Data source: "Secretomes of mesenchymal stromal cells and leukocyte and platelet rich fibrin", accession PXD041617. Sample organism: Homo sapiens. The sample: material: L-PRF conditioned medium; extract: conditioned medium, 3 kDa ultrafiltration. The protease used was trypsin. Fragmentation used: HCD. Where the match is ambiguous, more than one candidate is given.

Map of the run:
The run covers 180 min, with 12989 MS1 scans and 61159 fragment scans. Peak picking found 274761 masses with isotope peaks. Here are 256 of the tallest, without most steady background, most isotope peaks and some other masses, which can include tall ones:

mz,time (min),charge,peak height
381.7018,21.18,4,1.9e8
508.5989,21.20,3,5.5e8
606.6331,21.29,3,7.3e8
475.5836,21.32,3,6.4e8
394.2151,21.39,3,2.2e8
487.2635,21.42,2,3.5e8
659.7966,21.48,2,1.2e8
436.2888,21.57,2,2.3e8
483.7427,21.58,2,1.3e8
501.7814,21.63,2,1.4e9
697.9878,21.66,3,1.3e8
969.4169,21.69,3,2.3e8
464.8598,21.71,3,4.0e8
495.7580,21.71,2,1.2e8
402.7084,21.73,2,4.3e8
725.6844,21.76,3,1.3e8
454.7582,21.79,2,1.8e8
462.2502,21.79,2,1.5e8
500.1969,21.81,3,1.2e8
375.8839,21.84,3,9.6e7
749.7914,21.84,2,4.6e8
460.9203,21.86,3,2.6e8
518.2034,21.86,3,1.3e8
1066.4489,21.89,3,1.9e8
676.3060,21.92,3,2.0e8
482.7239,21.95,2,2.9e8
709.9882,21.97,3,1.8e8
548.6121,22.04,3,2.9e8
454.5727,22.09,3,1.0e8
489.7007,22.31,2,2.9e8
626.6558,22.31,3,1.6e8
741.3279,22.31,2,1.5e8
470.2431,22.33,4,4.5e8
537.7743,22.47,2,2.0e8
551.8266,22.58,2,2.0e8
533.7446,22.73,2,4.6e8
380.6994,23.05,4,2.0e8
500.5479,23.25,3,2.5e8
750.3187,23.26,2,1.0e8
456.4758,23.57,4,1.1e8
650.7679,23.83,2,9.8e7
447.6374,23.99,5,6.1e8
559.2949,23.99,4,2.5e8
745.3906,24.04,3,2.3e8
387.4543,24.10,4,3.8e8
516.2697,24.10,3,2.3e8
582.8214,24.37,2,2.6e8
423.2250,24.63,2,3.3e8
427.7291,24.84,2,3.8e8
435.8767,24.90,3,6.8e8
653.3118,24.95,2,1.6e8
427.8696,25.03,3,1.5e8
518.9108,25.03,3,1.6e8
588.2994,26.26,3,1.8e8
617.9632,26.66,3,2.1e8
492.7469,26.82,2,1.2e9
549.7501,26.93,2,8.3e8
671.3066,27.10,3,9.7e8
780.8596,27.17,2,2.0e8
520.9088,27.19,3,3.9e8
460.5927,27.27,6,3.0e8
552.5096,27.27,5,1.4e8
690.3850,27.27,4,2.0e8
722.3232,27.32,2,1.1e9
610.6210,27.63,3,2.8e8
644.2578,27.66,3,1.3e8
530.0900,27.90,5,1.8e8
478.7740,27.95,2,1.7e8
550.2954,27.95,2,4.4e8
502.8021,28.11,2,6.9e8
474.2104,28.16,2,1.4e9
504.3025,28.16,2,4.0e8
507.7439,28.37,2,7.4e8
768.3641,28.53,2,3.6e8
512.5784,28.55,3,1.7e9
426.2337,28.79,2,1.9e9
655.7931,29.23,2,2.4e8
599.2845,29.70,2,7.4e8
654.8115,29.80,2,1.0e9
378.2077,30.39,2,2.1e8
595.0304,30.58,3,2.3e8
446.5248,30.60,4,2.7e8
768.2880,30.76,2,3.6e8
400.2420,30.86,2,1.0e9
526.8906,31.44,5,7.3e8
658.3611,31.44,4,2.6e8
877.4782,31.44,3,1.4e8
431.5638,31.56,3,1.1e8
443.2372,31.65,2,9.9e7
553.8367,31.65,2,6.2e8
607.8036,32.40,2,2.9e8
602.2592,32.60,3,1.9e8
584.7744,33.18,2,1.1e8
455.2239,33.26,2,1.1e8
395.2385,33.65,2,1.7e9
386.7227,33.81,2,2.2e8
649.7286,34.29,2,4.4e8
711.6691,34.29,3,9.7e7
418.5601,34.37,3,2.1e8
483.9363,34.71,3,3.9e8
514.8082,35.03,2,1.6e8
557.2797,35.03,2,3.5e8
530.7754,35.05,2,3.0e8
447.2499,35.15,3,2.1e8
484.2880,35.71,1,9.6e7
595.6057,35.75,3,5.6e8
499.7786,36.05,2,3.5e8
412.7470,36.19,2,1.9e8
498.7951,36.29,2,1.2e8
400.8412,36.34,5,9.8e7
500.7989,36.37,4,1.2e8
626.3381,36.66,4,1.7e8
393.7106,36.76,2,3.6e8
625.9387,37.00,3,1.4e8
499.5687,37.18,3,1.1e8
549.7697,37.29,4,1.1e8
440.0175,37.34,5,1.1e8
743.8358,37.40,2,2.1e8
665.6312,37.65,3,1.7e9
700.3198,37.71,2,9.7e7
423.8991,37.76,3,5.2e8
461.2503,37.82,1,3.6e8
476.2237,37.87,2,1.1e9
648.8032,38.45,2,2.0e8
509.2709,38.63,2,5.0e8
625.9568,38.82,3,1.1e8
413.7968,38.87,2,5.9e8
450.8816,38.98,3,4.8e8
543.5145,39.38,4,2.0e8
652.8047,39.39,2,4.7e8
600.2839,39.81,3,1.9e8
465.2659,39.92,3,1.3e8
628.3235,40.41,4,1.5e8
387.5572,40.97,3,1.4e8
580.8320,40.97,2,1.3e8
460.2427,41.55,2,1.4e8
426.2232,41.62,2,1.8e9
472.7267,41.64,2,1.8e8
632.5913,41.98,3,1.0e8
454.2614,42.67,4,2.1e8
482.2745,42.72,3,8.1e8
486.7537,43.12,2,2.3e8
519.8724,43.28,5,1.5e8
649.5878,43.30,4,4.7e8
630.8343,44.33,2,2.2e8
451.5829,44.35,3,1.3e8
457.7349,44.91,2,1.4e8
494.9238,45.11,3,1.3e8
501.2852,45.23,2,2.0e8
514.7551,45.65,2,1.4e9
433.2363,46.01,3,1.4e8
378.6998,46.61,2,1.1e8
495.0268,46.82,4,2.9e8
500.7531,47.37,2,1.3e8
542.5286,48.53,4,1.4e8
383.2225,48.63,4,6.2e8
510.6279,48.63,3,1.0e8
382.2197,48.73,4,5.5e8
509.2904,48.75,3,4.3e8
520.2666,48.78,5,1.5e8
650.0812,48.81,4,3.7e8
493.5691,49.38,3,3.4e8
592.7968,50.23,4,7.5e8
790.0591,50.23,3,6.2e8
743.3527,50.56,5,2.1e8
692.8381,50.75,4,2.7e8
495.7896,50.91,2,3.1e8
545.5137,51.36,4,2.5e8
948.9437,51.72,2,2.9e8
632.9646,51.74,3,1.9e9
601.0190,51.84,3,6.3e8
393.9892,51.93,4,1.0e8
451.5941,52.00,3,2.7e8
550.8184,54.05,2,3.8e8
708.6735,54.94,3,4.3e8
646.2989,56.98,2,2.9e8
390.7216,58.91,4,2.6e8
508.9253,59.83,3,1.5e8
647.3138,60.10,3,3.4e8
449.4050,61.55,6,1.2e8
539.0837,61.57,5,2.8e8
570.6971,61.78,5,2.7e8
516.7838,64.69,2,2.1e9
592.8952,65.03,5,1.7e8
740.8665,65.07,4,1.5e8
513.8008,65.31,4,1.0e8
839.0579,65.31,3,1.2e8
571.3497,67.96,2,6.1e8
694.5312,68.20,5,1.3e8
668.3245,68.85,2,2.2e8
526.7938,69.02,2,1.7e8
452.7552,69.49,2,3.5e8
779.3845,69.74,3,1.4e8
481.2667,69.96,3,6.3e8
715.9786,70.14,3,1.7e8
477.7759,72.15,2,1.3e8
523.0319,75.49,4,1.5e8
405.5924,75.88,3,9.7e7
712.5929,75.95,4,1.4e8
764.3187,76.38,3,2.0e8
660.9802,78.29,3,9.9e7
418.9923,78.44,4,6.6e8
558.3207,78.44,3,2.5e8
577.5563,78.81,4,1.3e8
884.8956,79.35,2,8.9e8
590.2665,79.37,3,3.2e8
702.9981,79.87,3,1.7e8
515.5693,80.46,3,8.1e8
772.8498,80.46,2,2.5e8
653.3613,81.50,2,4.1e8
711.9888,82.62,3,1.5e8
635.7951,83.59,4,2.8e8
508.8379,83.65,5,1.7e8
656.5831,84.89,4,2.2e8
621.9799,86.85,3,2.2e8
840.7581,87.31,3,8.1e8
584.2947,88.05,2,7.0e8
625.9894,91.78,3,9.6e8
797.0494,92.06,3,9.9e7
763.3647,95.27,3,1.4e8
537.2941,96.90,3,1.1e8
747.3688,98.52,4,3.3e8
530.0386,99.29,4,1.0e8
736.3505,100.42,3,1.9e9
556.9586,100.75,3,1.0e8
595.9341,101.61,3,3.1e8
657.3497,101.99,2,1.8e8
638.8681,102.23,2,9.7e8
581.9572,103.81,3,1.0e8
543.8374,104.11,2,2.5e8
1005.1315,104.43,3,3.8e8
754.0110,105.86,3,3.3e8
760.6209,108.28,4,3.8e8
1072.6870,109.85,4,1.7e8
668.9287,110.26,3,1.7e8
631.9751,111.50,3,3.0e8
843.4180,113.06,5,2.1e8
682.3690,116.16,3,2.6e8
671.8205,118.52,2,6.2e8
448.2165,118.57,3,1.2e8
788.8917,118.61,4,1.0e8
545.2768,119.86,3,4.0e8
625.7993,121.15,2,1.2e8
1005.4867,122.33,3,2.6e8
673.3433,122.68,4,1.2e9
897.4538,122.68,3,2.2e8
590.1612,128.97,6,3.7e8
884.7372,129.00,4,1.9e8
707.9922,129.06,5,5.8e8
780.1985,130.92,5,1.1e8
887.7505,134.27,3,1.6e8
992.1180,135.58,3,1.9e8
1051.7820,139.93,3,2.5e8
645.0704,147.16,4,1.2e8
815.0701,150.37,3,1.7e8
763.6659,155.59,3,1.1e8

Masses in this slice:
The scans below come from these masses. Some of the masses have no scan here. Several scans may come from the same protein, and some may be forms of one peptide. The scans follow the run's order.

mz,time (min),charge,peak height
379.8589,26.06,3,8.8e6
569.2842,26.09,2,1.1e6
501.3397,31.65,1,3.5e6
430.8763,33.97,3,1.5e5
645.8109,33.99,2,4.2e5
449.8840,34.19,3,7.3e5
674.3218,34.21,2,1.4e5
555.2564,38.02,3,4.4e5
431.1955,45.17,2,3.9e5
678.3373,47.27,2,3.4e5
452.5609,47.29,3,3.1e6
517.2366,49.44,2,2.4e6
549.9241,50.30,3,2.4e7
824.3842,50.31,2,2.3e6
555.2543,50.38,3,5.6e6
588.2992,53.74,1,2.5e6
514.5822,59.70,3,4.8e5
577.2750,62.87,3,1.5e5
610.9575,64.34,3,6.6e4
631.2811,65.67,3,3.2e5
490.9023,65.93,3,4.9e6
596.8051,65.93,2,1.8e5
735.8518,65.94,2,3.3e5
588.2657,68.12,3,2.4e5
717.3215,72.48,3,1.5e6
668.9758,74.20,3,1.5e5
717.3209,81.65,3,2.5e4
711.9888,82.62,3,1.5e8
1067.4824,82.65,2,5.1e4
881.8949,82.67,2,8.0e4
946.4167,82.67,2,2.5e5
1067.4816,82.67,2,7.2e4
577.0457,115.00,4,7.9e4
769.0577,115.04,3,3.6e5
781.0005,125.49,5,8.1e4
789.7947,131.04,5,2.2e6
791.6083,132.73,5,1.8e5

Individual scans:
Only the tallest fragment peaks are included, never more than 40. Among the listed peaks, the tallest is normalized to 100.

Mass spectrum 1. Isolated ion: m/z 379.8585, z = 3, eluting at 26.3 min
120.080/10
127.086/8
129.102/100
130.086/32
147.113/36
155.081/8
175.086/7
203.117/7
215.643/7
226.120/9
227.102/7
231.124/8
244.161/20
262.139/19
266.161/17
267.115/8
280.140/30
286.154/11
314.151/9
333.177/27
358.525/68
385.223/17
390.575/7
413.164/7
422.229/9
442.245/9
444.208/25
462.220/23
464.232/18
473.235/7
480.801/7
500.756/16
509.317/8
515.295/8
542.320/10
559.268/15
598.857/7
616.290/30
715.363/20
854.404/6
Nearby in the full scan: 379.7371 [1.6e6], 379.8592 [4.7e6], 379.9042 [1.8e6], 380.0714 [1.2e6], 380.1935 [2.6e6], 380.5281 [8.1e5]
Call: M(ox)FKVGPEADK
Confidence: 0.99
From: Fibrinogen gamma chain (FGG, P02679)
Marked peaks:
* 120.080 = Imm-F
* 127.086 = internal GP-CO
* 129.102 = y1-H2O
* 130.086 = y1-NH3
* 147.113 = y1
* 155.081 = internal GP
* 227.102 = internal PE
* 262.139 = y2
* 267.115 = a2
* 280.140 = y5^2
* 333.177 = y3
* 358.525 = p-CH4SO^3
* 413.164 = internal PEAD
* 422.229 = y8^2
* 444.208 = y4-H2O
* 462.220 = y4
* 515.295 = b5-CH4SO
* 559.268 = y5
* 616.290 = y6
* 715.363 = y7

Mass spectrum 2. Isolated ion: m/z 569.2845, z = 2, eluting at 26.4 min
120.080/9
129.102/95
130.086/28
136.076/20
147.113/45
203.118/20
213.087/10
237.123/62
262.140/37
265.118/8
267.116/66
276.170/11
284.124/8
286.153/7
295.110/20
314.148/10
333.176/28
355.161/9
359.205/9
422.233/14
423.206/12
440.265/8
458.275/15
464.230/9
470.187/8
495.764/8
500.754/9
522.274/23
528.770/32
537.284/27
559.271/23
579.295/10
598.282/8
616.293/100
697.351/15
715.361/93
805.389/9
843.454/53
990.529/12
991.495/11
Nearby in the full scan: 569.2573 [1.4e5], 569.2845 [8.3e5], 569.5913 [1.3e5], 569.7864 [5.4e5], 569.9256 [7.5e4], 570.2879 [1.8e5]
The same neutral mass as scan 1, at another charge and at about the same time. Shared peaks include that scan's y1, y2, y3, y5, y6, y7 and y8^2.
Call: M(ox)FKVGPEADK
Confidence: 0.99
From: Fibrinogen gamma chain (FGG, P02679)
Marked peaks:
* 120.080 = Imm-F
* 129.102 = y1-H2O
* 130.086 = y1-NH3
* 147.113 = y1
* 262.140 = y2
* 267.116 = a2
* 276.170 = internal FK
* 284.124 = internal GPE
* 295.110 = b2
* 333.176 = y3
* 355.161 = internal GPEA
* 359.205 = b3-CH4SO
* 422.233 = y8^2
* 423.206 = b3
* 458.275 = b4-CH4SO
* 495.764 = y9^2
* 522.274 = b4
* 537.284 = p-CH4SO^2
* 559.271 = y5
* 579.295 = b5
* 598.282 = y6-H2O
* 616.293 = y6
* 697.351 = y7-H2O
* 715.361 = y7
* 805.389 = b7
* 843.454 = y8
* 990.529 = y9

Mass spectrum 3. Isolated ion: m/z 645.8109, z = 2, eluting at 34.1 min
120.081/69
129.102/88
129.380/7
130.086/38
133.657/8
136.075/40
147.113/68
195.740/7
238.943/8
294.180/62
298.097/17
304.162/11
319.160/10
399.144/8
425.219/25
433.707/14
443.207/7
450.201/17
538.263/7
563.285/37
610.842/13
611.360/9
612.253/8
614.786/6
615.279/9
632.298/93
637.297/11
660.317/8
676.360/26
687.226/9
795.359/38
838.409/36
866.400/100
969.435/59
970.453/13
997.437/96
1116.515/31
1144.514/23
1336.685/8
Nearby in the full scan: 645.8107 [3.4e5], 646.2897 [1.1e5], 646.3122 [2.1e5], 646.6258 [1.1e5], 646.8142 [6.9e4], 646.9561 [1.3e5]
Call: RTSTADYAMFK
Confidence: 0.99
From: Fibrinogen gamma chain (FGG, P02679)
Marked peaks:
* 120.081 = Imm-F
* 129.102 = y1-H2O
* 130.086 = y1-NH3
* 136.075 = Imm-Y
* 147.113 = y1
* 294.180 = y2
* 425.219 = y3
* 433.707 = b8^2
* 632.298 = b6
* 637.297 = p-NH3^2
* 795.359 = b7
* 866.400 = b8
* 997.437 = b9
* 1116.515 = a10
* 1144.514 = b10

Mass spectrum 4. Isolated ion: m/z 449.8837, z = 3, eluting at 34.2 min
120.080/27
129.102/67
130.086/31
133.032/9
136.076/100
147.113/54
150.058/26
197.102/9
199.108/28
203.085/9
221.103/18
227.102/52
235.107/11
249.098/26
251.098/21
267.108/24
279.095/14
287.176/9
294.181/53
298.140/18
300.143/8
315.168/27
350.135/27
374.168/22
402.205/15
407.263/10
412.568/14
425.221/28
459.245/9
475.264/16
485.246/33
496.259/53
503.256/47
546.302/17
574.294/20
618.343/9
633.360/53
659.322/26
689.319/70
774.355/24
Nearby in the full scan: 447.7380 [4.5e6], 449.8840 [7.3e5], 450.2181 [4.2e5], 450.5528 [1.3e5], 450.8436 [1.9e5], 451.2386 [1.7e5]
Against scan 3, this peptide measures about 57.02 Da heavier. Recurring here: scan 3's y1, y2 and y3. Shifted by that mass: that scan's b6 to 689.319 (b7 here).
Call: GRTSTADYAMFK
Confidence: 0.99
From: Fibrinogen gamma chain (FGG, P02679)
Marked peaks:
* 120.080 = Imm-F
* 129.102 = y1-H2O
* 130.086 = y1-NH3
* 136.076 = Imm-Y
* 147.113 = y1
* 197.102 = b2-NH3
* 203.085 = internal AM
* 235.107 = internal YA
* 279.095 = internal DY
* 294.181 = y2
* 350.135 = internal ADY
* 402.205 = b4
* 425.221 = y3
* 475.264 = a5
* 485.246 = b5-H2O
* 496.259 = y4
* 503.256 = b5
* 546.302 = a6
* 574.294 = b6
* 659.322 = y5
* 689.319 = b7
* 774.355 = y6

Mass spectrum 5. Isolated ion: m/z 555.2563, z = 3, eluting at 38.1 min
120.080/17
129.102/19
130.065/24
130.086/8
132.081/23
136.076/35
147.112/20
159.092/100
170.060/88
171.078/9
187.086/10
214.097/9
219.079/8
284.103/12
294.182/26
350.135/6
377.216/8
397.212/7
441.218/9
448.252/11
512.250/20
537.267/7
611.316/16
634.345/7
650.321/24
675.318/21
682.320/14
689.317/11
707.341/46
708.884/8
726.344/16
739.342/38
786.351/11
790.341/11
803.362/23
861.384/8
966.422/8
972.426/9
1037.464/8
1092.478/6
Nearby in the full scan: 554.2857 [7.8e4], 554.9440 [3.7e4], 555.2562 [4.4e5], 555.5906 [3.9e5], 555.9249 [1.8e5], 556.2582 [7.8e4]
Call: WNGRTSTADYAM(ox)FK
Confidence: 0.99
From: Fibrinogen gamma chain (FGG, P02679)
Marked peaks:
* 120.080 = Imm-F
* 129.102 = y1-H2O
* 130.086 = y1-NH3
* 136.076 = Imm-Y
* 147.112 = y1
* 159.092 = Imm-W
* 219.079 = internal AM(ox)
* 284.103 = b2-NH3
* 294.182 = y2
* 350.135 = internal ADY
* 377.216 = y3-CH4SO
* 441.218 = y3
* 512.250 = y4
* 611.316 = y5-CH4SO
* 650.321 = y12-CH4SO^2
* 675.318 = y5
* 682.320 = y12^2
* 707.341 = y13-CH4SO^2
* 726.344 = y6-CH4SO
* 739.342 = y13^2
* 786.351 = b7-NH3
* 790.341 = y6
* 861.384 = y7
* 972.426 = b9-NH3

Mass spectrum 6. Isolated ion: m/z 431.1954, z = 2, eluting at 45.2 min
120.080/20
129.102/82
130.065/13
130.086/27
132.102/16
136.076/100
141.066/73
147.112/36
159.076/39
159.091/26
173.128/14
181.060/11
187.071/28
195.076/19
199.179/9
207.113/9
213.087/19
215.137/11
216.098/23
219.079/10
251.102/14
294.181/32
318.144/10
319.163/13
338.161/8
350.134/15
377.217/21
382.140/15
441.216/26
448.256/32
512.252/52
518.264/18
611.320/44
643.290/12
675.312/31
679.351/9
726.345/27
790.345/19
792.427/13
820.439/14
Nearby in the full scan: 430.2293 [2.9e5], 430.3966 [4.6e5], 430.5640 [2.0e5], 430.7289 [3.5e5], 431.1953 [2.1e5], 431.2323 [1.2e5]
Against scan 5, this peptide measures about 802.37 Da lighter. Shared peaks include that scan's y1, y2, y3, y4, y5 and y6. Moved by the same mass, divided by the ion's charge: scan 5's y13^2 to 338.161 (y5^2 here).
Call: ADYAM(ox)FK
Confidence: 0.99
From: Fibrinogen gamma chain (FGG, P02679)
Marked peaks:
* 120.080 = Imm-F
* 129.102 = y1-H2O
* 130.086 = y1-NH3
* 136.076 = Imm-Y
* 147.112 = y1
* 159.076 = a2
* 187.071 = b2
* 219.079 = internal AM(ox)
* 294.181 = y2
* 338.161 = y5^2
* 350.134 = b3
* 377.217 = y3-CH4SO
* 382.140 = internal YAM(ox)
* 441.216 = y3
* 448.256 = y4-CH4SO
* 512.252 = y4
* 611.320 = y5-CH4SO
* 675.312 = y5
* 726.345 = y6-CH4SO
* 790.345 = y6

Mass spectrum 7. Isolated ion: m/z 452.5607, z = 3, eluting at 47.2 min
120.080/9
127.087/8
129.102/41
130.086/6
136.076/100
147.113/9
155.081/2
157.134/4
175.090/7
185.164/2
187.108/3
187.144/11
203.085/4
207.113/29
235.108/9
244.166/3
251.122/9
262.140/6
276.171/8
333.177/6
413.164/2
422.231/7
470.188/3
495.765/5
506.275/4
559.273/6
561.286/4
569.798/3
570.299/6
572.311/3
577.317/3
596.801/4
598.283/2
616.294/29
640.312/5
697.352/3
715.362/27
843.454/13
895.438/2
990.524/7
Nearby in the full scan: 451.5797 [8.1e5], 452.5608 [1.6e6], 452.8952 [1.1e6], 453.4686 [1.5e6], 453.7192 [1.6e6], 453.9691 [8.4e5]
Compared with scan 2, the neutral mass is about 218.11 Da heavier. Recurring here: scan 2's y3, y5, y6, y7, y8, y8^2, y9 and y9^2.
Call: YAMFKVGPEADK
Confidence: 0.99
From: Fibrinogen gamma chain (FGG, P02679)
Marked peaks:
* 120.080 = Imm-F
* 127.087 = internal GP-CO
* 129.102 = y1-H2O
* 130.086 = y1-NH3
* 136.076 = Imm-Y
* 147.113 = y1
* 155.081 = internal GP
* 175.090 = internal AM-CO
* 203.085 = internal AM
* 207.113 = a2
* 235.108 = b2
* 262.140 = y2
* 276.171 = internal FK
* 333.177 = y3
* 413.164 = internal PEAD
* 422.231 = y8^2
* 495.765 = y9^2
* 559.273 = y5
* 561.286 = y10^2
* 596.801 = y11^2
* 598.283 = y6-H2O
* 616.294 = y6
* 697.352 = y7-H2O
* 715.362 = y7
* 843.454 = y8
* 990.524 = y9

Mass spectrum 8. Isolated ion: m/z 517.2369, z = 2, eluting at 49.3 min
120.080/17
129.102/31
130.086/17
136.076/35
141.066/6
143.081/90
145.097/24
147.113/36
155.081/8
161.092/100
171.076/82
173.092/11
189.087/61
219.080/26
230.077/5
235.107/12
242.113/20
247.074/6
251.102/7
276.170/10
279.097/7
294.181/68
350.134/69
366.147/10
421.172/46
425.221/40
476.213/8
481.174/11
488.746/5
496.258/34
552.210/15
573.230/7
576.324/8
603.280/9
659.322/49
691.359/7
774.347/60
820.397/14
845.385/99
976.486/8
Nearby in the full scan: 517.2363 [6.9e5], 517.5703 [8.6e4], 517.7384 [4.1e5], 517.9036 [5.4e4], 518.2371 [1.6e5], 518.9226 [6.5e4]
Against scan 3, the neutral mass is about 257.15 Da lighter. The peaks in common include that scan's y1, y2 and y3.
Call: STADYAMFK
Confidence: 0.99
From: Fibrinogen gamma chain (FGG, P02679)
Marked peaks:
* 120.080 = Imm-F
* 129.102 = y1-H2O
* 130.086 = y1-NH3
* 136.076 = Imm-Y
* 145.097 = internal TA-CO
* 147.113 = y1
* 155.081 = internal TA-H2O
* 161.092 = a2
* 171.076 = b2-H2O
* 173.092 = internal TA
* 189.087 = b2
* 235.107 = internal YA
* 242.113 = b3-H2O
* 251.102 = internal DY-CO
* 276.170 = y2-H2O
* 279.097 = internal DY
* 294.181 = y2
* 350.134 = internal ADY
* 366.147 = internal YAM
* 421.172 = internal ADYA
* 425.221 = y3
* 481.174 = internal DYAM
* 496.258 = y4
* 659.322 = y5
* 774.347 = y6
* 845.385 = y7

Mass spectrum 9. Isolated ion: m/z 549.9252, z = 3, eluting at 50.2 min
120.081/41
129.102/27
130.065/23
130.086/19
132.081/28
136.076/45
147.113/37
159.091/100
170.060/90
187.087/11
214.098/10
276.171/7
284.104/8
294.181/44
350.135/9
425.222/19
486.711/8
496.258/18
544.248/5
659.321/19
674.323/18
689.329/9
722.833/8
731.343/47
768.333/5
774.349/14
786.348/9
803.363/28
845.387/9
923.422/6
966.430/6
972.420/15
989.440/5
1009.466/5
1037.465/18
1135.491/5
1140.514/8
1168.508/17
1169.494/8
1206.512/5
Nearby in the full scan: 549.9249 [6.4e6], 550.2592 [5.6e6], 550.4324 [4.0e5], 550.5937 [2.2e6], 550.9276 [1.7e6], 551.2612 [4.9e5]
Relative to scan 5, this peptide measures about 15.99 Da lighter. The peaks in common include scan 5's y1 and y2. Moved by the same mass: scan 5's y3 to 425.222, y4 to 496.258, y5 to 659.321, y6 to 774.349, y7 to 845.387.
Call: WNGRTSTADYAMFK
Confidence: 0.99
From: Fibrinogen gamma chain (FGG, P02679)
Marked peaks:
* 120.081 = Imm-F
* 129.102 = y1-H2O
* 130.086 = y1-NH3
* 136.076 = Imm-Y
* 147.113 = y1
* 159.091 = Imm-W
* 276.171 = y2-H2O
* 284.104 = b2-NH3
* 294.181 = y2
* 350.135 = internal ADY
* 425.222 = y3
* 486.711 = b9-NH3^2
* 496.258 = y4
* 544.248 = p-NH3^3
* 659.321 = y5
* 674.323 = y12^2
* 722.833 = y13-NH3^2
* 731.343 = y13^2
* 774.349 = y6
* 786.348 = b7-NH3
* 845.387 = y7
* 972.420 = b9-NH3
* 989.440 = b9
* 1206.512 = b11-NH3

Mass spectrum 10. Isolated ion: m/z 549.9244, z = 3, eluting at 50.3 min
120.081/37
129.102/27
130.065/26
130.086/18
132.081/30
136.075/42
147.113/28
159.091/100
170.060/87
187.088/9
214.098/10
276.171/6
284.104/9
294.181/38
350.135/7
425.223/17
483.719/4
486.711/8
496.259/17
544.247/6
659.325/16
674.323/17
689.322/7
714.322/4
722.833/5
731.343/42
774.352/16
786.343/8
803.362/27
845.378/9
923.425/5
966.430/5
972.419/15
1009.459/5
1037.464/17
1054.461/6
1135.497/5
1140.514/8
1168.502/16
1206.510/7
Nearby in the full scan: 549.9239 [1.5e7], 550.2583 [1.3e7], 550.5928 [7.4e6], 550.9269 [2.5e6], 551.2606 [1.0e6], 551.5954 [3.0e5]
Same precursor as scan 9 and at about the same time. Shared peaks include that scan's y2, y3, y4, y5, y6, y7, y12^2 and y13^2.
Call: WNGRTSTADYAMFK
Confidence: 0.99
From: Fibrinogen gamma chain (FGG, P02679)
Marked peaks:
* 120.081 = Imm-F
* 129.102 = y1-H2O
* 130.086 = y1-NH3
* 136.075 = Imm-Y
* 147.113 = y1
* 159.091 = Imm-W
* 276.171 = y2-H2O
* 284.104 = b2-NH3
* 294.181 = y2
* 350.135 = internal ADY
* 425.223 = y3
* 486.711 = b9-NH3^2
* 496.259 = y4
* 544.247 = p-NH3^3
* 659.325 = y5
* 674.323 = y12^2
* 722.833 = y13-NH3^2
* 731.343 = y13^2
* 774.352 = y6
* 845.378 = y7
* 972.419 = b9-NH3
* 1206.510 = b11-NH3

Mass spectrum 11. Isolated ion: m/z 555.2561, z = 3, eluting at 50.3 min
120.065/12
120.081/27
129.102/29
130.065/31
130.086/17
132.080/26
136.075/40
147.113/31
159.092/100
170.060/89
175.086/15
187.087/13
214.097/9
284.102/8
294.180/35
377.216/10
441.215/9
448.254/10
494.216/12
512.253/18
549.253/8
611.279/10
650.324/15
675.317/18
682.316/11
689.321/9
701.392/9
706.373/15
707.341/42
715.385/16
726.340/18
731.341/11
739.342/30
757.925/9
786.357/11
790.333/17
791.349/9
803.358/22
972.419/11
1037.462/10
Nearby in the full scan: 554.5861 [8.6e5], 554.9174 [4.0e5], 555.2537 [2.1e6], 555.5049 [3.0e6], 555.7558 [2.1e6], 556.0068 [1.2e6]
The same precursor as scan 5, but 12 min later. Shared peaks include scan 5's y1, y2, y3, y4, y5, y6, y12^2 and y13^2.
Call: WNGRTSTADYAM(ox)FK
Confidence: 0.99
From: Fibrinogen gamma chain (FGG, P02679)
Marked peaks:
* 120.081 = Imm-F
* 129.102 = y1-H2O
* 130.086 = y1-NH3
* 136.075 = Imm-Y
* 147.113 = y1
* 159.092 = Imm-W
* 284.102 = b2-NH3
* 294.180 = y2
* 377.216 = y3-CH4SO
* 441.215 = y3
* 448.254 = y4-CH4SO
* 512.253 = y4
* 549.253 = p-H2O^3
* 675.317 = y5
* 682.316 = y12^2
* 707.341 = y13-CH4SO^2
* 726.340 = y6-CH4SO
* 739.342 = y13^2
* 786.357 = b7-NH3
* 790.333 = y6
* 972.419 = b9-NH3

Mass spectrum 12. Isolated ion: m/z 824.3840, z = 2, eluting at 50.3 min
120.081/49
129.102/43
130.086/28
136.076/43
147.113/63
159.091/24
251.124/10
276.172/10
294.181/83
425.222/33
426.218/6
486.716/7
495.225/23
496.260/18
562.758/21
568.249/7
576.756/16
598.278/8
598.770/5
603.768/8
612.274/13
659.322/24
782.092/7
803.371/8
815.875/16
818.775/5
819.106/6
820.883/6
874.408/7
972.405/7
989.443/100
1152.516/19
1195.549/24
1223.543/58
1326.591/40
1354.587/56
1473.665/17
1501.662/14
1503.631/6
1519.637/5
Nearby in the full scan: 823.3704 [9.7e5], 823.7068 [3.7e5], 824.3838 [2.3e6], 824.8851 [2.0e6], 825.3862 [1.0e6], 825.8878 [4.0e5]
The same neutral mass as scan 9, in a different charge state and at about the same time. Recurring here: scan 9's b9, y1, y2, y3, y4 and y5.
Call: WNGRTSTADYAMFK
Confidence: 0.99
From: Fibrinogen gamma chain (FGG, P02679)
Marked peaks:
* 120.081 = Imm-F
* 129.102 = y1-H2O
* 130.086 = y1-NH3
* 136.076 = Imm-Y
* 147.113 = y1
* 159.091 = Imm-W
* 276.172 = y2-H2O
* 294.181 = y2
* 425.222 = y3
* 486.716 = b9-NH3^2
* 495.225 = b9^2
* 496.260 = y4
* 568.249 = b10-NH3^2
* 576.756 = b10^2
* 598.278 = b5-NH3
* 603.768 = b11-NH3^2
* 612.274 = b11^2
* 659.322 = y5
* 815.875 = p-NH3^2
* 874.408 = b8
* 989.443 = b9
* 1152.516 = b10
* 1195.549 = a11
* 1223.543 = b11
* 1326.591 = a12
* 1354.587 = b12
* 1473.665 = a13
* 1501.662 = b13

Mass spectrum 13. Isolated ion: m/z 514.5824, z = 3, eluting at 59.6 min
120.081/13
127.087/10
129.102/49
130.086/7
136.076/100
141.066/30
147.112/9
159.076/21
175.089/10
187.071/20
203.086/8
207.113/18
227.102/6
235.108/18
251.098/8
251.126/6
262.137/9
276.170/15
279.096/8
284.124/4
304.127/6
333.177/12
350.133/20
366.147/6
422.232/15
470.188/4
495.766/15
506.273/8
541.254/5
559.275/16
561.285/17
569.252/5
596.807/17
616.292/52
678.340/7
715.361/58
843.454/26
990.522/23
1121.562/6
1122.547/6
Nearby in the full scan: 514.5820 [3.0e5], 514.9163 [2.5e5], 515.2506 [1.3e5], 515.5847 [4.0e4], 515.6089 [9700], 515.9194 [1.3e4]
Relative to scan 7, this peptide measures about 186.07 Da heavier. The peaks in common include scan 7's y6, y7, y8, y8^2, y9, y9^2, y10^2 and y11^2.
Call: ADYAMFKVGPEADK
Confidence: 0.99
From: Fibrinogen gamma chain (FGG, P02679)
Marked peaks:
* 120.081 = Imm-F
* 129.102 = y1-H2O
* 130.086 = y1-NH3
* 136.076 = Imm-Y
* 147.112 = y1
* 159.076 = a2
* 175.089 = internal AM-CO
* 187.071 = b2
* 203.086 = internal AM
* 207.113 = internal YA-CO
* 227.102 = internal PE
* 235.108 = internal YA
* 262.137 = y2
* 276.170 = internal FK
* 279.096 = internal DY
* 284.124 = internal GPE
* 333.177 = y3
* 350.133 = b3
* 366.147 = internal YAM
* 422.232 = y8^2
* 495.766 = y9^2
* 559.275 = y5
* 561.285 = y10^2
* 596.807 = y11^2
* 616.292 = y6
* 678.340 = y12^2
* 715.361 = y7
* 843.454 = y8
* 990.522 = y9
* 1121.562 = y10

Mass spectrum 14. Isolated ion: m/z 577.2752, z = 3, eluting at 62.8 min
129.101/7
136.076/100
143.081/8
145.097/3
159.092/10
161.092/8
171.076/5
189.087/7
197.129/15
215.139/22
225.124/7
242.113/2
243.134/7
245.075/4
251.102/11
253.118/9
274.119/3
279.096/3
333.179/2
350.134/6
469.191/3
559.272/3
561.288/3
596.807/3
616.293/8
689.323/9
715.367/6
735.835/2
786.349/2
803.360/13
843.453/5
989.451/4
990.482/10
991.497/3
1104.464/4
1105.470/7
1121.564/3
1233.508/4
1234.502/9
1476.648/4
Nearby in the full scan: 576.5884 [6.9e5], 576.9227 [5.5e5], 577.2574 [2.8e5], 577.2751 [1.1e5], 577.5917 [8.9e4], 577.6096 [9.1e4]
Relative to scan 13, the neutral mass is about 188.08 Da heavier. Recurring here: scan 13's y3, y5, y6, y7, y8, y10, y10^2 and y11^2.
Call: STADYAMFKVGPEADK
Confidence: 0.99
From: Fibrinogen gamma chain (FGG, P02679)
Marked peaks:
* 129.101 = y1-H2O
* 136.076 = Imm-Y
* 161.092 = a2
* 171.076 = b2-H2O
* 189.087 = b2
* 242.113 = b3-H2O
* 251.102 = internal DY-CO
* 279.096 = internal DY
* 333.179 = y3
* 350.134 = internal ADY
* 559.272 = y5
* 561.288 = y10^2
* 596.807 = y11^2
* 616.293 = y6
* 715.367 = y7
* 843.453 = y8
* 1121.564 = y10

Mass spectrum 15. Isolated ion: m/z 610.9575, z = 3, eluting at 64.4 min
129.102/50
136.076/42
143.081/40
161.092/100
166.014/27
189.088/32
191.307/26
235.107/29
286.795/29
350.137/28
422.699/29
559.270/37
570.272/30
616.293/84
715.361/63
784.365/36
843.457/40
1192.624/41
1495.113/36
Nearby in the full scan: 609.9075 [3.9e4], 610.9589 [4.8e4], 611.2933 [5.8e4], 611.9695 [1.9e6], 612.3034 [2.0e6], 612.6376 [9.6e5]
Against scan 14, this peptide measures about 101.05 Da heavier. Recurring here: that scan's y5, y6, y7 and y8.
Call: TSTADYAMFKVGPEADK
Confidence: 0.90
From: Fibrinogen gamma chain (FGG, P02679)
Marked peaks:
* 129.102 = y1-H2O
* 136.076 = Imm-Y
* 161.092 = a2
* 189.088 = b2
* 235.107 = internal YA
* 350.137 = internal ADY
* 559.270 = y5
* 616.293 = y6
* 715.361 = y7
* 843.457 = y8

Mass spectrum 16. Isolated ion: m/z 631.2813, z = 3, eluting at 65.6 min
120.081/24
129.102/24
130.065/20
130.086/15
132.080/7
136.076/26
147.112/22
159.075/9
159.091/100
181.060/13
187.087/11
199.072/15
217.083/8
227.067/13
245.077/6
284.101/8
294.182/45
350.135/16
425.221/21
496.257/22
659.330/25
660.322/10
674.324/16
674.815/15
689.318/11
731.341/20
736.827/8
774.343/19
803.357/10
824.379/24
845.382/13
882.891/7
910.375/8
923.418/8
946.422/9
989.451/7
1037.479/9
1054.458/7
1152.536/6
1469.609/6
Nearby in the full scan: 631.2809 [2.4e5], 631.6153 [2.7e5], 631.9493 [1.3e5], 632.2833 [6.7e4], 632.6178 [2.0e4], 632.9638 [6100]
Compared with scan 9, this peptide measures about 244.07 Da heavier. Shared peaks include that scan's y1, y2, y3, y4, y6, y7, y12^2 and y13^2.
Call: EDWNGRTSTADYAMFK
Confidence: 0.99
From: Fibrinogen gamma chain (FGG, P02679)
Marked peaks:
* 120.081 = Imm-F
* 129.102 = y1-H2O
* 130.086 = y1-NH3
* 136.076 = Imm-Y
* 147.112 = y1
* 159.091 = Imm-W
* 217.083 = a2
* 227.067 = b2-H2O
* 245.077 = b2
* 294.182 = y2
* 350.135 = internal ADY
* 425.221 = y3
* 496.257 = y4
* 674.324 = y12^2
* 731.341 = y13^2
* 774.343 = y6
* 824.379 = y14^2
* 845.382 = y7
* 946.422 = y8

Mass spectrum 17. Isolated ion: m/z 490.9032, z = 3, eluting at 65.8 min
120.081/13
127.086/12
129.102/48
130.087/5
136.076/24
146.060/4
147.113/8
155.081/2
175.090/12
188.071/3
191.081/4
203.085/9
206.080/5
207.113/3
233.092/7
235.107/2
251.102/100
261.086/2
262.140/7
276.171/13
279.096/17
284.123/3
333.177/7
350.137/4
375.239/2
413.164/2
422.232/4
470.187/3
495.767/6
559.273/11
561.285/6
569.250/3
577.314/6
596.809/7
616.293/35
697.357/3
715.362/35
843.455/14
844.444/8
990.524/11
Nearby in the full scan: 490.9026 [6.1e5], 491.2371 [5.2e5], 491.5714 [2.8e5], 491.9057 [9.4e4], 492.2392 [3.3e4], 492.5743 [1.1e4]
Relative to scan 13, the neutral mass is about 71.04 Da lighter. The peaks in common include scan 13's y6, y7, y8, y8^2, y9, y9^2, y10^2 and y11^2. Shifted by that mass: scan 13's b3 to 279.096 (b2 here).
Call: DYAMFKVGPEADK
Confidence: 0.99
From: Fibrinogen gamma chain (FGG, P02679)
Marked peaks:
* 120.081 = Imm-F
* 127.086 = internal GP-CO
* 129.102 = y1-H2O
* 130.087 = y1-NH3
* 136.076 = Imm-Y
* 147.113 = y1
* 155.081 = internal GP
* 175.090 = internal AM-CO
* 203.085 = internal AM
* 207.113 = internal YA-CO
* 235.107 = internal YA
* 251.102 = a2
* 261.086 = b2-H2O
* 262.140 = y2
* 276.171 = internal FK
* 279.096 = b2
* 284.123 = internal GPE
* 333.177 = y3
* 350.137 = b3
* 375.239 = internal FKV
* 413.164 = internal PEAD
* 422.232 = y8^2
* 495.767 = y9^2
* 559.273 = y5
* 561.285 = y10^2
* 596.809 = y11^2
* 616.293 = y6
* 697.357 = y7-H2O
* 715.362 = y7
* 843.455 = y8
* 990.524 = y9

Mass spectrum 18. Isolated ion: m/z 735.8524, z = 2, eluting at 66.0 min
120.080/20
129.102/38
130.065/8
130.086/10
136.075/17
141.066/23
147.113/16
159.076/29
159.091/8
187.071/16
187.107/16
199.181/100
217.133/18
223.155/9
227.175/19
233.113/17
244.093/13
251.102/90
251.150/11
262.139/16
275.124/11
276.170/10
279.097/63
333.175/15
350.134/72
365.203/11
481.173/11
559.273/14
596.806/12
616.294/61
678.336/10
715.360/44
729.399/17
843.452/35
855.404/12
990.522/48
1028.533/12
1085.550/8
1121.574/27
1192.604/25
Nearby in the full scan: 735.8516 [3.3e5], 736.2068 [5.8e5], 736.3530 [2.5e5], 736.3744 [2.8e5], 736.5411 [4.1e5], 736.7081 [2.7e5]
The same neutral mass as scan 17, at another charge and at about the same time. Shared peaks include that scan's y2, y3, y5, y6, y7, y8, y9 and y11^2.
Call: DYAMFKVGPEADK
Confidence: 0.99
From: Fibrinogen gamma chain (FGG, P02679)
Marked peaks:
* 120.080 = Imm-F
* 129.102 = y1-H2O
* 130.086 = y1-NH3
* 136.075 = Imm-Y
* 147.113 = y1
* 159.076 = internal AD-CO
* 187.071 = internal AD
* 251.102 = a2
* 262.139 = y2
* 276.170 = internal FK
* 279.097 = b2
* 333.175 = y3
* 350.134 = b3
* 481.173 = b4
* 559.273 = y5
* 596.806 = y11^2
* 616.294 = y6
* 678.336 = y12^2
* 715.360 = y7
* 843.452 = y8
* 855.404 = b7
* 990.522 = y9
* 1121.574 = y10
* 1192.604 = y11

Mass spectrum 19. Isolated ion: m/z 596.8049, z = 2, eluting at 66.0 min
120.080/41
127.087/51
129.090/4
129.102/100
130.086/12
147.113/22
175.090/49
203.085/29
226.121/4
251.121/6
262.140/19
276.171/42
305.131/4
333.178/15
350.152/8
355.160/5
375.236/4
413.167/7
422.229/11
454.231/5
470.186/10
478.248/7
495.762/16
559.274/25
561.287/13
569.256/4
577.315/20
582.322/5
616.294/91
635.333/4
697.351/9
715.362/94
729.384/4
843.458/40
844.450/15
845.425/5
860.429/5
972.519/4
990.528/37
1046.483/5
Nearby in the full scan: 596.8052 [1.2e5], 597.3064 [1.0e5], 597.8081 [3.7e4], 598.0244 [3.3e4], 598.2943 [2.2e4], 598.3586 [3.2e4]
Against scan 7, this peptide measures about 163.07 Da lighter. The peaks in common include that scan's y5, y6, y7, y8, y8^2, y9, y9^2 and y10^2.
Call: AMFKVGPEADK
Confidence: 0.99
From: Fibrinogen gamma chain (FGG, P02679)
Marked peaks:
* 120.080 = Imm-F
* 129.102 = y1-H2O
* 130.086 = y1-NH3
* 147.113 = y1
* 175.090 = a2
* 203.085 = b2
* 262.140 = y2
* 276.171 = internal FK
* 333.178 = y3
* 350.152 = b3
* 355.160 = internal GPEA
* 375.236 = internal FKV
* 413.167 = internal PEAD
* 422.229 = y8^2
* 478.248 = b4
* 495.762 = y9^2
* 559.274 = y5
* 561.287 = y10^2
* 577.315 = b5
* 616.294 = y6
* 697.351 = y7-H2O
* 715.362 = y7
* 843.458 = y8
* 860.429 = b8
* 972.519 = y9-H2O
* 990.528 = y9

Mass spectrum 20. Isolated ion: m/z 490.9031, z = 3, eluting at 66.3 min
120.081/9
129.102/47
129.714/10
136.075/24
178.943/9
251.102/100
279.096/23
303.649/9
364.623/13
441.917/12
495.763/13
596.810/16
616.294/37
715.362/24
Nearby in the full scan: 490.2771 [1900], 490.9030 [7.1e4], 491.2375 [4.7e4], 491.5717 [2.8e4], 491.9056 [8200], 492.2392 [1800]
Same precursor as scan 17. Shared peaks include scan 17's b2, y6, y7, y9^2 and y11^2.
Call: DYAMFKVGPEADK
Confidence: 0.90
From: Fibrinogen gamma chain (FGG, P02679)
Marked peaks:
* 120.081 = Imm-F
* 129.102 = y1-H2O
* 136.075 = Imm-Y
* 251.102 = a2
* 279.096 = b2
* 495.763 = y9^2
* 596.810 = y11^2
* 616.294 = y6
* 715.362 = y7

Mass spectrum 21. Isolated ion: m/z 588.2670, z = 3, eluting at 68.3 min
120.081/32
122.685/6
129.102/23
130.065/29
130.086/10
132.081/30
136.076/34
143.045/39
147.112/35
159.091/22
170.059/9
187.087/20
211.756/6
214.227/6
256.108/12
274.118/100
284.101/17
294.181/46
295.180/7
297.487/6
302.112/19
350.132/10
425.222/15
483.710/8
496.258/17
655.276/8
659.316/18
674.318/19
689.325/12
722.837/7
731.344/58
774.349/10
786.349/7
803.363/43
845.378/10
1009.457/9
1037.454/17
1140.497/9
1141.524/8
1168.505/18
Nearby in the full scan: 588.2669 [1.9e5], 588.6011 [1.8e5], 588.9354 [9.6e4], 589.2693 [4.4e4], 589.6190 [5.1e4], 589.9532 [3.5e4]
Relative to scan 9, the neutral mass is about 115.03 Da heavier. Recurring here: that scan's y2, y3, y4, y5, y6, y7, y12^2 and y13^2.
Call: DWNGRTSTADYAMFK
Confidence: 0.99
From: Fibrinogen gamma chain (FGG, P02679)
Marked peaks:
* 120.081 = Imm-F
* 129.102 = y1-H2O
* 130.086 = y1-NH3
* 136.076 = Imm-Y
* 147.112 = y1
* 159.091 = Imm-W
* 274.118 = a2
* 284.101 = b2-H2O
* 294.181 = y2
* 302.112 = b2
* 350.132 = internal ADY
* 425.222 = y3
* 496.258 = y4
* 659.316 = y5
* 674.318 = y12^2
* 722.837 = y13-NH3^2
* 731.344 = y13^2
* 774.349 = y6
* 845.378 = y7

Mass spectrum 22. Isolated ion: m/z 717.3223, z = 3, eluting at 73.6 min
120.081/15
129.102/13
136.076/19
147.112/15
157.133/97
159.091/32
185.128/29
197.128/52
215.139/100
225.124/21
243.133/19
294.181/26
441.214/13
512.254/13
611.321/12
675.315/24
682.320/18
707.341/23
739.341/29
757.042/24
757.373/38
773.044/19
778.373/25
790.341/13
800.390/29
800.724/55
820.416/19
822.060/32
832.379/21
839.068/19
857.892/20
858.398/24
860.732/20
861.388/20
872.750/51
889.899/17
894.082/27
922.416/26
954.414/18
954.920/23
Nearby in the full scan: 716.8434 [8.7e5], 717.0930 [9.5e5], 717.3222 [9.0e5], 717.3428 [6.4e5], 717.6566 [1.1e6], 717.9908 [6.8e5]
Against scan 5, this peptide measures about 486.20 Da heavier. Shared peaks include scan 5's y2, y3, y4, y5, y6, y7, y12^2 and y13^2.
Call: ELEDWNGRTSTADYAM(ox)FK
Confidence: 0.99
From: Fibrinogen gamma chain (FGG, P02679)
Marked peaks:
* 120.081 = Imm-F
* 129.102 = y1-H2O
* 136.076 = Imm-Y
* 147.112 = y1
* 159.091 = Imm-W
* 215.139 = a2
* 225.124 = b2-H2O
* 243.133 = b2
* 294.181 = y2
* 441.214 = y3
* 512.254 = y4
* 611.321 = y5-CH4SO
* 675.315 = y5
* 682.320 = y12^2
* 707.341 = y13-CH4SO^2
* 739.341 = y13^2
* 790.341 = y6
* 832.379 = y14^2
* 857.892 = y15-CH4SO^2
* 858.398 = y15-CH4SO^2 isotope
* 861.388 = y7
* 889.899 = y15^2
* 922.416 = y16-CH4SO^2
* 954.414 = y16^2
* 954.920 = y16^2 isotope

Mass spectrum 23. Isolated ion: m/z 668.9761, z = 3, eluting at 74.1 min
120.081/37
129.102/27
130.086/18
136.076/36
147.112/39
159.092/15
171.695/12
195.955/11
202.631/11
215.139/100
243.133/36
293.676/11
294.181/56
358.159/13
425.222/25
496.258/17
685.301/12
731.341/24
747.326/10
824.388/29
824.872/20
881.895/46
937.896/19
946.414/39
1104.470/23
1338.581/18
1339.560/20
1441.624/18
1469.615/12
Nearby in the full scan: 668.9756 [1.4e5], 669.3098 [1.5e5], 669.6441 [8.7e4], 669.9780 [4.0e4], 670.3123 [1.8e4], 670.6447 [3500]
Relative to scan 16, the neutral mass is about 113.08 Da heavier. The peaks in common include that scan's y1, y2, y3, y4, y13^2 and y14^2. Shifted by that mass: that scan's b2 to 358.159 (b3 here).
Call: LEDWNGRTSTADYAMFK
Confidence: 0.99
From: Fibrinogen gamma chain (FGG, P02679)
Marked peaks:
* 120.081 = Imm-F
* 129.102 = y1-H2O
* 130.086 = y1-NH3
* 136.076 = Imm-Y
* 147.112 = y1
* 159.092 = Imm-W
* 215.139 = a2
* 243.133 = b2
* 294.181 = y2
* 358.159 = b3
* 425.222 = y3
* 496.258 = y4
* 731.341 = y13^2
* 824.388 = y14^2
* 881.895 = y15^2
* 937.896 = y16-NH3^2
* 946.414 = y16^2

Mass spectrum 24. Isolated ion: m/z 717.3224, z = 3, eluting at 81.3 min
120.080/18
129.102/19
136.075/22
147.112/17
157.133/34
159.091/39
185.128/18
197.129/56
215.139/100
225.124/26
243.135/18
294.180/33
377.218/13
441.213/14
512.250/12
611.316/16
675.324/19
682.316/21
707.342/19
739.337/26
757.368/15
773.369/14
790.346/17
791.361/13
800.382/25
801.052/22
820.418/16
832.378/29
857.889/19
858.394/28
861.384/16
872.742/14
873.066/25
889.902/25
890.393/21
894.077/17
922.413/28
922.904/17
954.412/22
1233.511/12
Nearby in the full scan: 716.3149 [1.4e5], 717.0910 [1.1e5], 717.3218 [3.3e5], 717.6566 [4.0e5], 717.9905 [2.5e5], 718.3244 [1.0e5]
Same precursor as scan 22, but 8 min later. The peaks in common include scan 22's y5, y6, y7, y12^2, y13^2, y14^2, y15^2 and y16^2.
Call: ELEDWNGRTSTADYAM(ox)FK
Confidence: 0.99
From: Fibrinogen gamma chain (FGG, P02679)
Marked peaks:
* 120.080 = Imm-F
* 129.102 = y1-H2O
* 136.075 = Imm-Y
* 147.112 = y1
* 159.091 = Imm-W
* 215.139 = a2
* 225.124 = b2-H2O
* 243.135 = b2
* 294.180 = y2
* 377.218 = y3-CH4SO
* 441.213 = y3
* 512.250 = y4
* 611.316 = y5-CH4SO
* 675.324 = y5
* 682.316 = y12^2
* 707.342 = y13-CH4SO^2
* 739.337 = y13^2
* 790.346 = y6
* 800.382 = y14-CH4SO^2
* 832.378 = y14^2
* 857.889 = y15-CH4SO^2
* 858.394 = y15-CH4SO^2 isotope
* 861.384 = y7
* 889.902 = y15^2
* 922.413 = y16-CH4SO^2
* 954.412 = y16^2

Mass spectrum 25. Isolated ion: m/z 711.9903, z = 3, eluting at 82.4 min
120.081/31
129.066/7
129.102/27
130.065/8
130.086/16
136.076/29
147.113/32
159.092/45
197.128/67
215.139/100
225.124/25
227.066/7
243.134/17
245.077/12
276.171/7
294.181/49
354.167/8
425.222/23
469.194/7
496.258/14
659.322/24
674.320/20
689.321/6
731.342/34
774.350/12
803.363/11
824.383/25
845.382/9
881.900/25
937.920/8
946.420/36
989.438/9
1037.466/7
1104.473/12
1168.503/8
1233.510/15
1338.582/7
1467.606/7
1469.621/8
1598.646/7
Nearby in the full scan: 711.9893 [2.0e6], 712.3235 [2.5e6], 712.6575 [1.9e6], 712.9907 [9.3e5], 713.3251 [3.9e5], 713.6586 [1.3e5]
Compared with scan 22, the neutral mass is about 16.00 Da lighter. Recurring here: that scan's b2, y1 and y2. Shifted by that mass: scan 22's y3 to 425.222, y4 to 496.258, y5 to 659.322, y6 to 774.350, y7 to 845.382.
Call: ELEDWNGRTSTADYAMFK
Confidence: 0.99
From: Fibrinogen gamma chain (FGG, P02679)
Marked peaks:
* 120.081 = Imm-F
* 129.102 = y1-H2O
* 130.086 = y1-NH3
* 136.076 = Imm-Y
* 147.113 = y1
* 159.092 = Imm-W
* 215.139 = a2
* 225.124 = b2-H2O
* 227.066 = internal ED-H2O
* 243.134 = b2
* 245.077 = internal ED
* 276.171 = y2-H2O
* 294.181 = y2
* 354.167 = b3-H2O
* 425.222 = y3
* 469.194 = b4-H2O
* 496.258 = y4
* 659.322 = y5
* 674.320 = y12^2
* 731.342 = y13^2
* 774.350 = y6
* 824.383 = y14^2
* 845.382 = y7
* 881.900 = y15^2

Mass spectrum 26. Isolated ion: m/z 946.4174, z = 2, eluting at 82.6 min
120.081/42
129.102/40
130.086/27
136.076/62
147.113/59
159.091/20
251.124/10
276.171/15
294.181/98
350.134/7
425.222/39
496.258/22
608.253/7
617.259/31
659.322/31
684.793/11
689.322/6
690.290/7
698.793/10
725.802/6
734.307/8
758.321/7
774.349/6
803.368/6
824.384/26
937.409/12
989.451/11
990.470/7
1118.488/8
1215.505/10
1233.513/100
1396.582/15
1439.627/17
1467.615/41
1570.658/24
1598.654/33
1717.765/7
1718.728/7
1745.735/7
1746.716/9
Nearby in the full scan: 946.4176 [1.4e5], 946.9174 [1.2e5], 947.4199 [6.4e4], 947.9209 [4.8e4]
The same neutral mass as scan 16, in a different charge state, but 17 min later. Recurring here: scan 16's y1, y2, y3, y4, y6 and y14^2.
Call: EDWNGRTSTADYAMFK
Confidence: 0.99
From: Fibrinogen gamma chain (FGG, P02679)
Marked peaks:
* 120.081 = Imm-F
* 129.102 = y1-H2O
* 130.086 = y1-NH3
* 136.076 = Imm-Y
* 147.113 = y1
* 159.091 = Imm-W
* 276.171 = y2-H2O
* 294.181 = y2
* 350.134 = internal ADY
* 425.222 = y3
* 496.258 = y4
* 608.253 = b11-H2O^2
* 617.259 = b11^2
* 659.322 = y5
* 698.793 = b12^2
* 725.802 = b13-NH3^2
* 734.307 = b13^2
* 758.321 = b6
* 774.349 = y6
* 824.384 = y14^2
* 937.409 = p-H2O^2
* 1118.488 = b10
* 1215.505 = b11-H2O
* 1233.513 = b11
* 1396.582 = b12
* 1439.627 = a13
* 1467.615 = b13
* 1570.658 = a14
* 1598.654 = b14
* 1745.735 = b15

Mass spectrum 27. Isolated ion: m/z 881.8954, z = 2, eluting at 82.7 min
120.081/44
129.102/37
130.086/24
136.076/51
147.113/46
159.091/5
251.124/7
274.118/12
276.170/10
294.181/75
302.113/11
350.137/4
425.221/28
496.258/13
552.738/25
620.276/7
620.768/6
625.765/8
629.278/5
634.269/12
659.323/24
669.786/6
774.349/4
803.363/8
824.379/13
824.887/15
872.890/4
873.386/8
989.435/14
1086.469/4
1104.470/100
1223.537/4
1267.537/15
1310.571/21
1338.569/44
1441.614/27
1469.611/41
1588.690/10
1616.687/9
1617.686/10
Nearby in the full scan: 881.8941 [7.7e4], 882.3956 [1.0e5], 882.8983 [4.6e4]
Same neutral mass as scan 21, in a different charge state, but 14 min later. The peaks in common include that scan's b2, y1, y2, y3, y4, y5 and y6.
Call: DWNGRTSTADYAMFK
Confidence: 0.99
From: Fibrinogen gamma chain (FGG, P02679)
Marked peaks:
* 120.081 = Imm-F
* 129.102 = y1-H2O
* 130.086 = y1-NH3
* 136.076 = Imm-Y
* 147.113 = y1
* 159.091 = Imm-W
* 274.118 = a2
* 276.170 = y2-H2O
* 294.181 = y2
* 302.113 = b2
* 425.221 = y3
* 496.258 = y4
* 552.738 = b10^2
* 629.278 = b5
* 634.269 = b11^2
* 659.323 = y5
* 669.786 = b12^2
* 774.349 = y6
* 824.379 = y14^2
* 824.887 = y14^2 isotope
* 872.890 = p-H2O^2
* 873.386 = p-NH3^2
* 989.435 = b9
* 1104.470 = b10
* 1267.537 = b11
* 1310.571 = a12
* 1338.569 = b12
* 1441.614 = a13
* 1469.611 = b13
* 1588.690 = a14
* 1616.687 = b14
* 1617.686 = b14 isotope

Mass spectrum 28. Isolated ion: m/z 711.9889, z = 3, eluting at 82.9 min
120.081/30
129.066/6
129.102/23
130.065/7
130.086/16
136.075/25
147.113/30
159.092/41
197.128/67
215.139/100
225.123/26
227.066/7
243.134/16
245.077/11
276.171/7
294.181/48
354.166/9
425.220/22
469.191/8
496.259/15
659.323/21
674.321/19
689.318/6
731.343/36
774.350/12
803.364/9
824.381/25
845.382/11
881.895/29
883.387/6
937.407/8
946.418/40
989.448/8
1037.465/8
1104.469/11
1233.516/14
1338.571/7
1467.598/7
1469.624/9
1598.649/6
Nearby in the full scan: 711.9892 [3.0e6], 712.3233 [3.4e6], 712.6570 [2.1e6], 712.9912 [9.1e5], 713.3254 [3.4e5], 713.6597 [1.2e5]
The same precursor as scan 25. Shared peaks include that scan's y4, y5, y6, y7, y12^2, y13^2, y14^2 and y15^2.
Call: ELEDWNGRTSTADYAMFK
Confidence: 0.99
From: Fibrinogen gamma chain (FGG, P02679)
Marked peaks:
* 120.081 = Imm-F
* 129.102 = y1-H2O
* 130.086 = y1-NH3
* 136.075 = Imm-Y
* 147.113 = y1
* 159.092 = Imm-W
* 215.139 = a2
* 225.123 = b2-H2O
* 227.066 = internal ED-H2O
* 243.134 = b2
* 245.077 = internal ED
* 276.171 = y2-H2O
* 294.181 = y2
* 354.166 = b3-H2O
* 425.220 = y3
* 469.191 = b4-H2O
* 496.259 = y4
* 659.323 = y5
* 674.321 = y12^2
* 731.343 = y13^2
* 774.350 = y6
* 824.381 = y14^2
* 845.382 = y7
* 881.895 = y15^2
* 937.407 = y16-H2O^2

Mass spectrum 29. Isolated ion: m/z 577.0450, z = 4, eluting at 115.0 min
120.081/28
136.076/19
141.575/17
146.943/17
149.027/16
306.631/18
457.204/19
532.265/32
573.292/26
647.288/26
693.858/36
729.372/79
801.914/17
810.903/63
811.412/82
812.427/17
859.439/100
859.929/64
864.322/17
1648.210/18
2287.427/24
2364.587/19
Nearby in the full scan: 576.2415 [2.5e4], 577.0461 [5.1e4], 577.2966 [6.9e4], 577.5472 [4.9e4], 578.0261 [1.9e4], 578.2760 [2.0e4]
Call: STQSAIPYALRVELEDWNGR
Confidence: 0.90
From: Fibrinogen gamma chain (FGG, P02679)
Marked peaks:
* 136.076 = Imm-Y
* 457.204 = b5-H2O
* 532.265 = y4
* 573.292 = y14^3
* 647.288 = y5
* 693.858 = y11^2
* 729.372 = y12^2
* 801.914 = y13-H2O^2
* 810.903 = y13^2
* 811.412 = y13^2 isotope
* 859.439 = y14^2

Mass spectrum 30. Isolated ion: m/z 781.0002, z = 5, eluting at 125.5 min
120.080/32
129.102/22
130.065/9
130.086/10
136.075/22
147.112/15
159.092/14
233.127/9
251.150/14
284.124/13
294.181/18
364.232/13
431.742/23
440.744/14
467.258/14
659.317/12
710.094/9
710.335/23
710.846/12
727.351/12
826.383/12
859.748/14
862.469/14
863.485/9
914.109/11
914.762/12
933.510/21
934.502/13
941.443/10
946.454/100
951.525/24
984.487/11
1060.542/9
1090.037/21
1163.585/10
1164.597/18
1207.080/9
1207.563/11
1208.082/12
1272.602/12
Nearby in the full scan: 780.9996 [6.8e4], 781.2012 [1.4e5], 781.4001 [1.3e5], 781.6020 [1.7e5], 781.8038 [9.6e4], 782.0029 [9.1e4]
Call: IHLISTQSAIPYALRVELEDW(kyn)NGRTSTADYAMFK
Confidence: 0.35
From: Fibrinogen gamma chain (FGG, P02679), if the peptide is right
Marked peaks:
* 120.080 = Imm-F
* 129.102 = y1-H2O
* 130.086 = y1-NH3
* 136.075 = Imm-Y
* 147.112 = y1
* 159.092 = Imm-W
* 251.150 = b2
* 294.181 = y2
* 364.232 = b3
* 431.742 = b8-H2O^2
* 440.744 = b8^2
* 467.258 = b9-H2O^2
* 659.317 = y5
* 826.383 = y14^2
* 859.748 = y22^3
* 862.469 = b8-H2O
* 914.109 = y23^3
* 933.510 = b9-H2O
* 934.502 = b9-NH3
* 946.454 = y24^3
* 951.525 = b9
* 1272.602 = y11-H2O

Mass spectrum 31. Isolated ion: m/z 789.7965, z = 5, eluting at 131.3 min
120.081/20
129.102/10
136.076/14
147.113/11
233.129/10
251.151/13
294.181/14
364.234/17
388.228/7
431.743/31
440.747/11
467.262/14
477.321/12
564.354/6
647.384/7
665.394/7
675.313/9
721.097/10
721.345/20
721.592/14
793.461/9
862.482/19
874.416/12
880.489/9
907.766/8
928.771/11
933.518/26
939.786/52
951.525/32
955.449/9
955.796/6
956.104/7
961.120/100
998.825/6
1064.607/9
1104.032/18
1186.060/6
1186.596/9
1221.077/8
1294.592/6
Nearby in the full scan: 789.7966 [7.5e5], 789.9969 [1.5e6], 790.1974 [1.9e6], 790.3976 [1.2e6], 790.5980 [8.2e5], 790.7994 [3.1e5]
Call: IHLISTQSAIPYALRVELEDW(diox)NGRTSTADYAM(ox)FK
Confidence: 0.30
From: Fibrinogen gamma chain (FGG, P02679), if the peptide is right
Marked peaks:
* 120.081 = Imm-F
* 129.102 = y1-H2O
* 136.076 = Imm-Y
* 147.113 = y1
* 251.151 = b2
* 294.181 = y2
* 364.234 = b3
* 388.228 = b7-H2O^2
* 431.743 = b8-H2O^2
* 440.747 = b8^2
* 467.262 = b9-H2O^2
* 477.321 = b4
* 564.354 = b5
* 647.384 = b6-H2O
* 665.394 = b6
* 675.313 = y5
* 793.461 = b7
* 862.482 = b8-H2O
* 874.416 = y22^3
* 880.489 = b8
* 928.771 = y23^3
* 933.518 = b9-H2O
* 951.525 = b9
* 961.120 = y24^3
* 998.825 = y25^3
* 1064.607 = b10

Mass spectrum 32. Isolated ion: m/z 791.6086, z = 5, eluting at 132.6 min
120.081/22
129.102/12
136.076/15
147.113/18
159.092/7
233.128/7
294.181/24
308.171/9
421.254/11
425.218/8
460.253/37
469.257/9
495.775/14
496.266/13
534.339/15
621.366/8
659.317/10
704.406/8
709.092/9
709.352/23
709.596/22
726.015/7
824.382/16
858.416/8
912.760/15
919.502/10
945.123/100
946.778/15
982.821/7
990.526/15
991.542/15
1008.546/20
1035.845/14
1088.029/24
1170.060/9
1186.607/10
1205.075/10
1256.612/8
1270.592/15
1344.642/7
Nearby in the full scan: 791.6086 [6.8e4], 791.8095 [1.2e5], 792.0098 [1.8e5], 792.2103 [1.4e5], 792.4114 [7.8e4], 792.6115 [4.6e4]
Call: (cam)-IHLISTQSAIPYALRVELEDWNGRTSTADYAMFK
Confidence: 0.35
From: Fibrinogen gamma chain (FGG, P02679), if the peptide is right
Marked peaks:
* 120.081 = Imm-F
* 129.102 = y1-H2O
* 136.076 = Imm-Y
* 147.113 = y1
* 159.092 = Imm-W
* 294.181 = y2
* 308.171 = b2
* 421.254 = b3
* 425.218 = y3
* 460.253 = b8-H2O^2
* 469.257 = b8^2
* 495.775 = b9-H2O^2
* 534.339 = b4
* 621.366 = b5
* 659.317 = y5
* 704.406 = b6-H2O
* 824.382 = y14^2
* 858.416 = y22^3
* 919.502 = b8-H2O
* 945.123 = y24^3
* 982.821 = y25^3
* 990.526 = b9-H2O
* 1008.546 = b9

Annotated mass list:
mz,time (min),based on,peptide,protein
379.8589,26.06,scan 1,M(ox)FKVGPEADK,FGG
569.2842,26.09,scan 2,M(ox)FKVGPEADK,FGG
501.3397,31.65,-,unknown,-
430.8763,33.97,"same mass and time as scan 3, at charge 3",RTSTADYAMFK,FGG
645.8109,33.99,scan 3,RTSTADYAMFK,FGG
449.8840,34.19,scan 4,GRTSTADYAMFK,FGG
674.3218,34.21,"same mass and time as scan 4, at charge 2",GRTSTADYAMFK,FGG
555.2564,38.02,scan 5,WNGRTSTADYAM(ox)FK,FGG
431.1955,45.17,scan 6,ADYAM(ox)FK,FGG
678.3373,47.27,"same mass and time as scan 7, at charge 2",YAMFKVGPEADK,FGG
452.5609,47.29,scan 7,YAMFKVGPEADK,FGG
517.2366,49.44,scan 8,STADYAMFK,FGG
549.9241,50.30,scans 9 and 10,WNGRTSTADYAMFK,FGG
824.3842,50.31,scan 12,WNGRTSTADYAMFK,FGG
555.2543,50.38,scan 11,WNGRTSTADYAM(ox)FK,FGG
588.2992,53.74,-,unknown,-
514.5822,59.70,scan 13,ADYAMFKVGPEADK,FGG
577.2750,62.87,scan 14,STADYAMFKVGPEADK,FGG
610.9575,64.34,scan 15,TSTADYAMFKVGPEADK,FGG
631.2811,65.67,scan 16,EDWNGRTSTADYAMFK,FGG
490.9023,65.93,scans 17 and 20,DYAMFKVGPEADK,FGG
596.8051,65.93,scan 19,AMFKVGPEADK,FGG
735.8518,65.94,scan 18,DYAMFKVGPEADK,FGG
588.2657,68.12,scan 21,DWNGRTSTADYAMFK,FGG
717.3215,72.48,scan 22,ELEDWNGRTSTADYAM(ox)FK,FGG
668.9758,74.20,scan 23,LEDWNGRTSTADYAMFK,FGG
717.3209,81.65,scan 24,ELEDWNGRTSTADYAM(ox)FK,FGG
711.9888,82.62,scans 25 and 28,ELEDWNGRTSTADYAMFK,FGG
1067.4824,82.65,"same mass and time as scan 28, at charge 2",ELEDWNGRTSTADYAMFK,FGG
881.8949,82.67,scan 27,DWNGRTSTADYAMFK,FGG
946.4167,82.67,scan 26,EDWNGRTSTADYAMFK,FGG
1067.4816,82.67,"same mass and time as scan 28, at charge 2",ELEDWNGRTSTADYAMFK,FGG
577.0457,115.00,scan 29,STQSAIPYALRVELEDWNGR,FGG
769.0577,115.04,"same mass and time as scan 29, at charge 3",STQSAIPYALRVELEDWNGR,FGG
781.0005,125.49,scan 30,IHLISTQSAIPYALRVELEDW(kyn)NGRTSTADYAMFK (only a guess),"FGG, if the peptide is right"
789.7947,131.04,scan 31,IHLISTQSAIPYALRVELEDW(diox)NGRTSTADYAM(ox)FK (only a guess),"FGG, if the peptide is right"
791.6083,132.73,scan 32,(cam)-IHLISTQSAIPYALRVELEDWNGRTSTADYAMFK (only a guess),"FGG, if the peptide is right"

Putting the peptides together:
- Scans 1, 2, 3, 4, 5, 6, 7, 8, 9, 10, 11, 12, 13, 14, 15, 16, 17, 18, 19, 20, 21, 22, 23, 24, 25, 26, 27, 28 and 29: 17 peptides of Fibrinogen gamma chain (FGG, P02679). These scans cover residues 263-299 of its 453 residues. Scans 30, 31 and 32 may belong here too.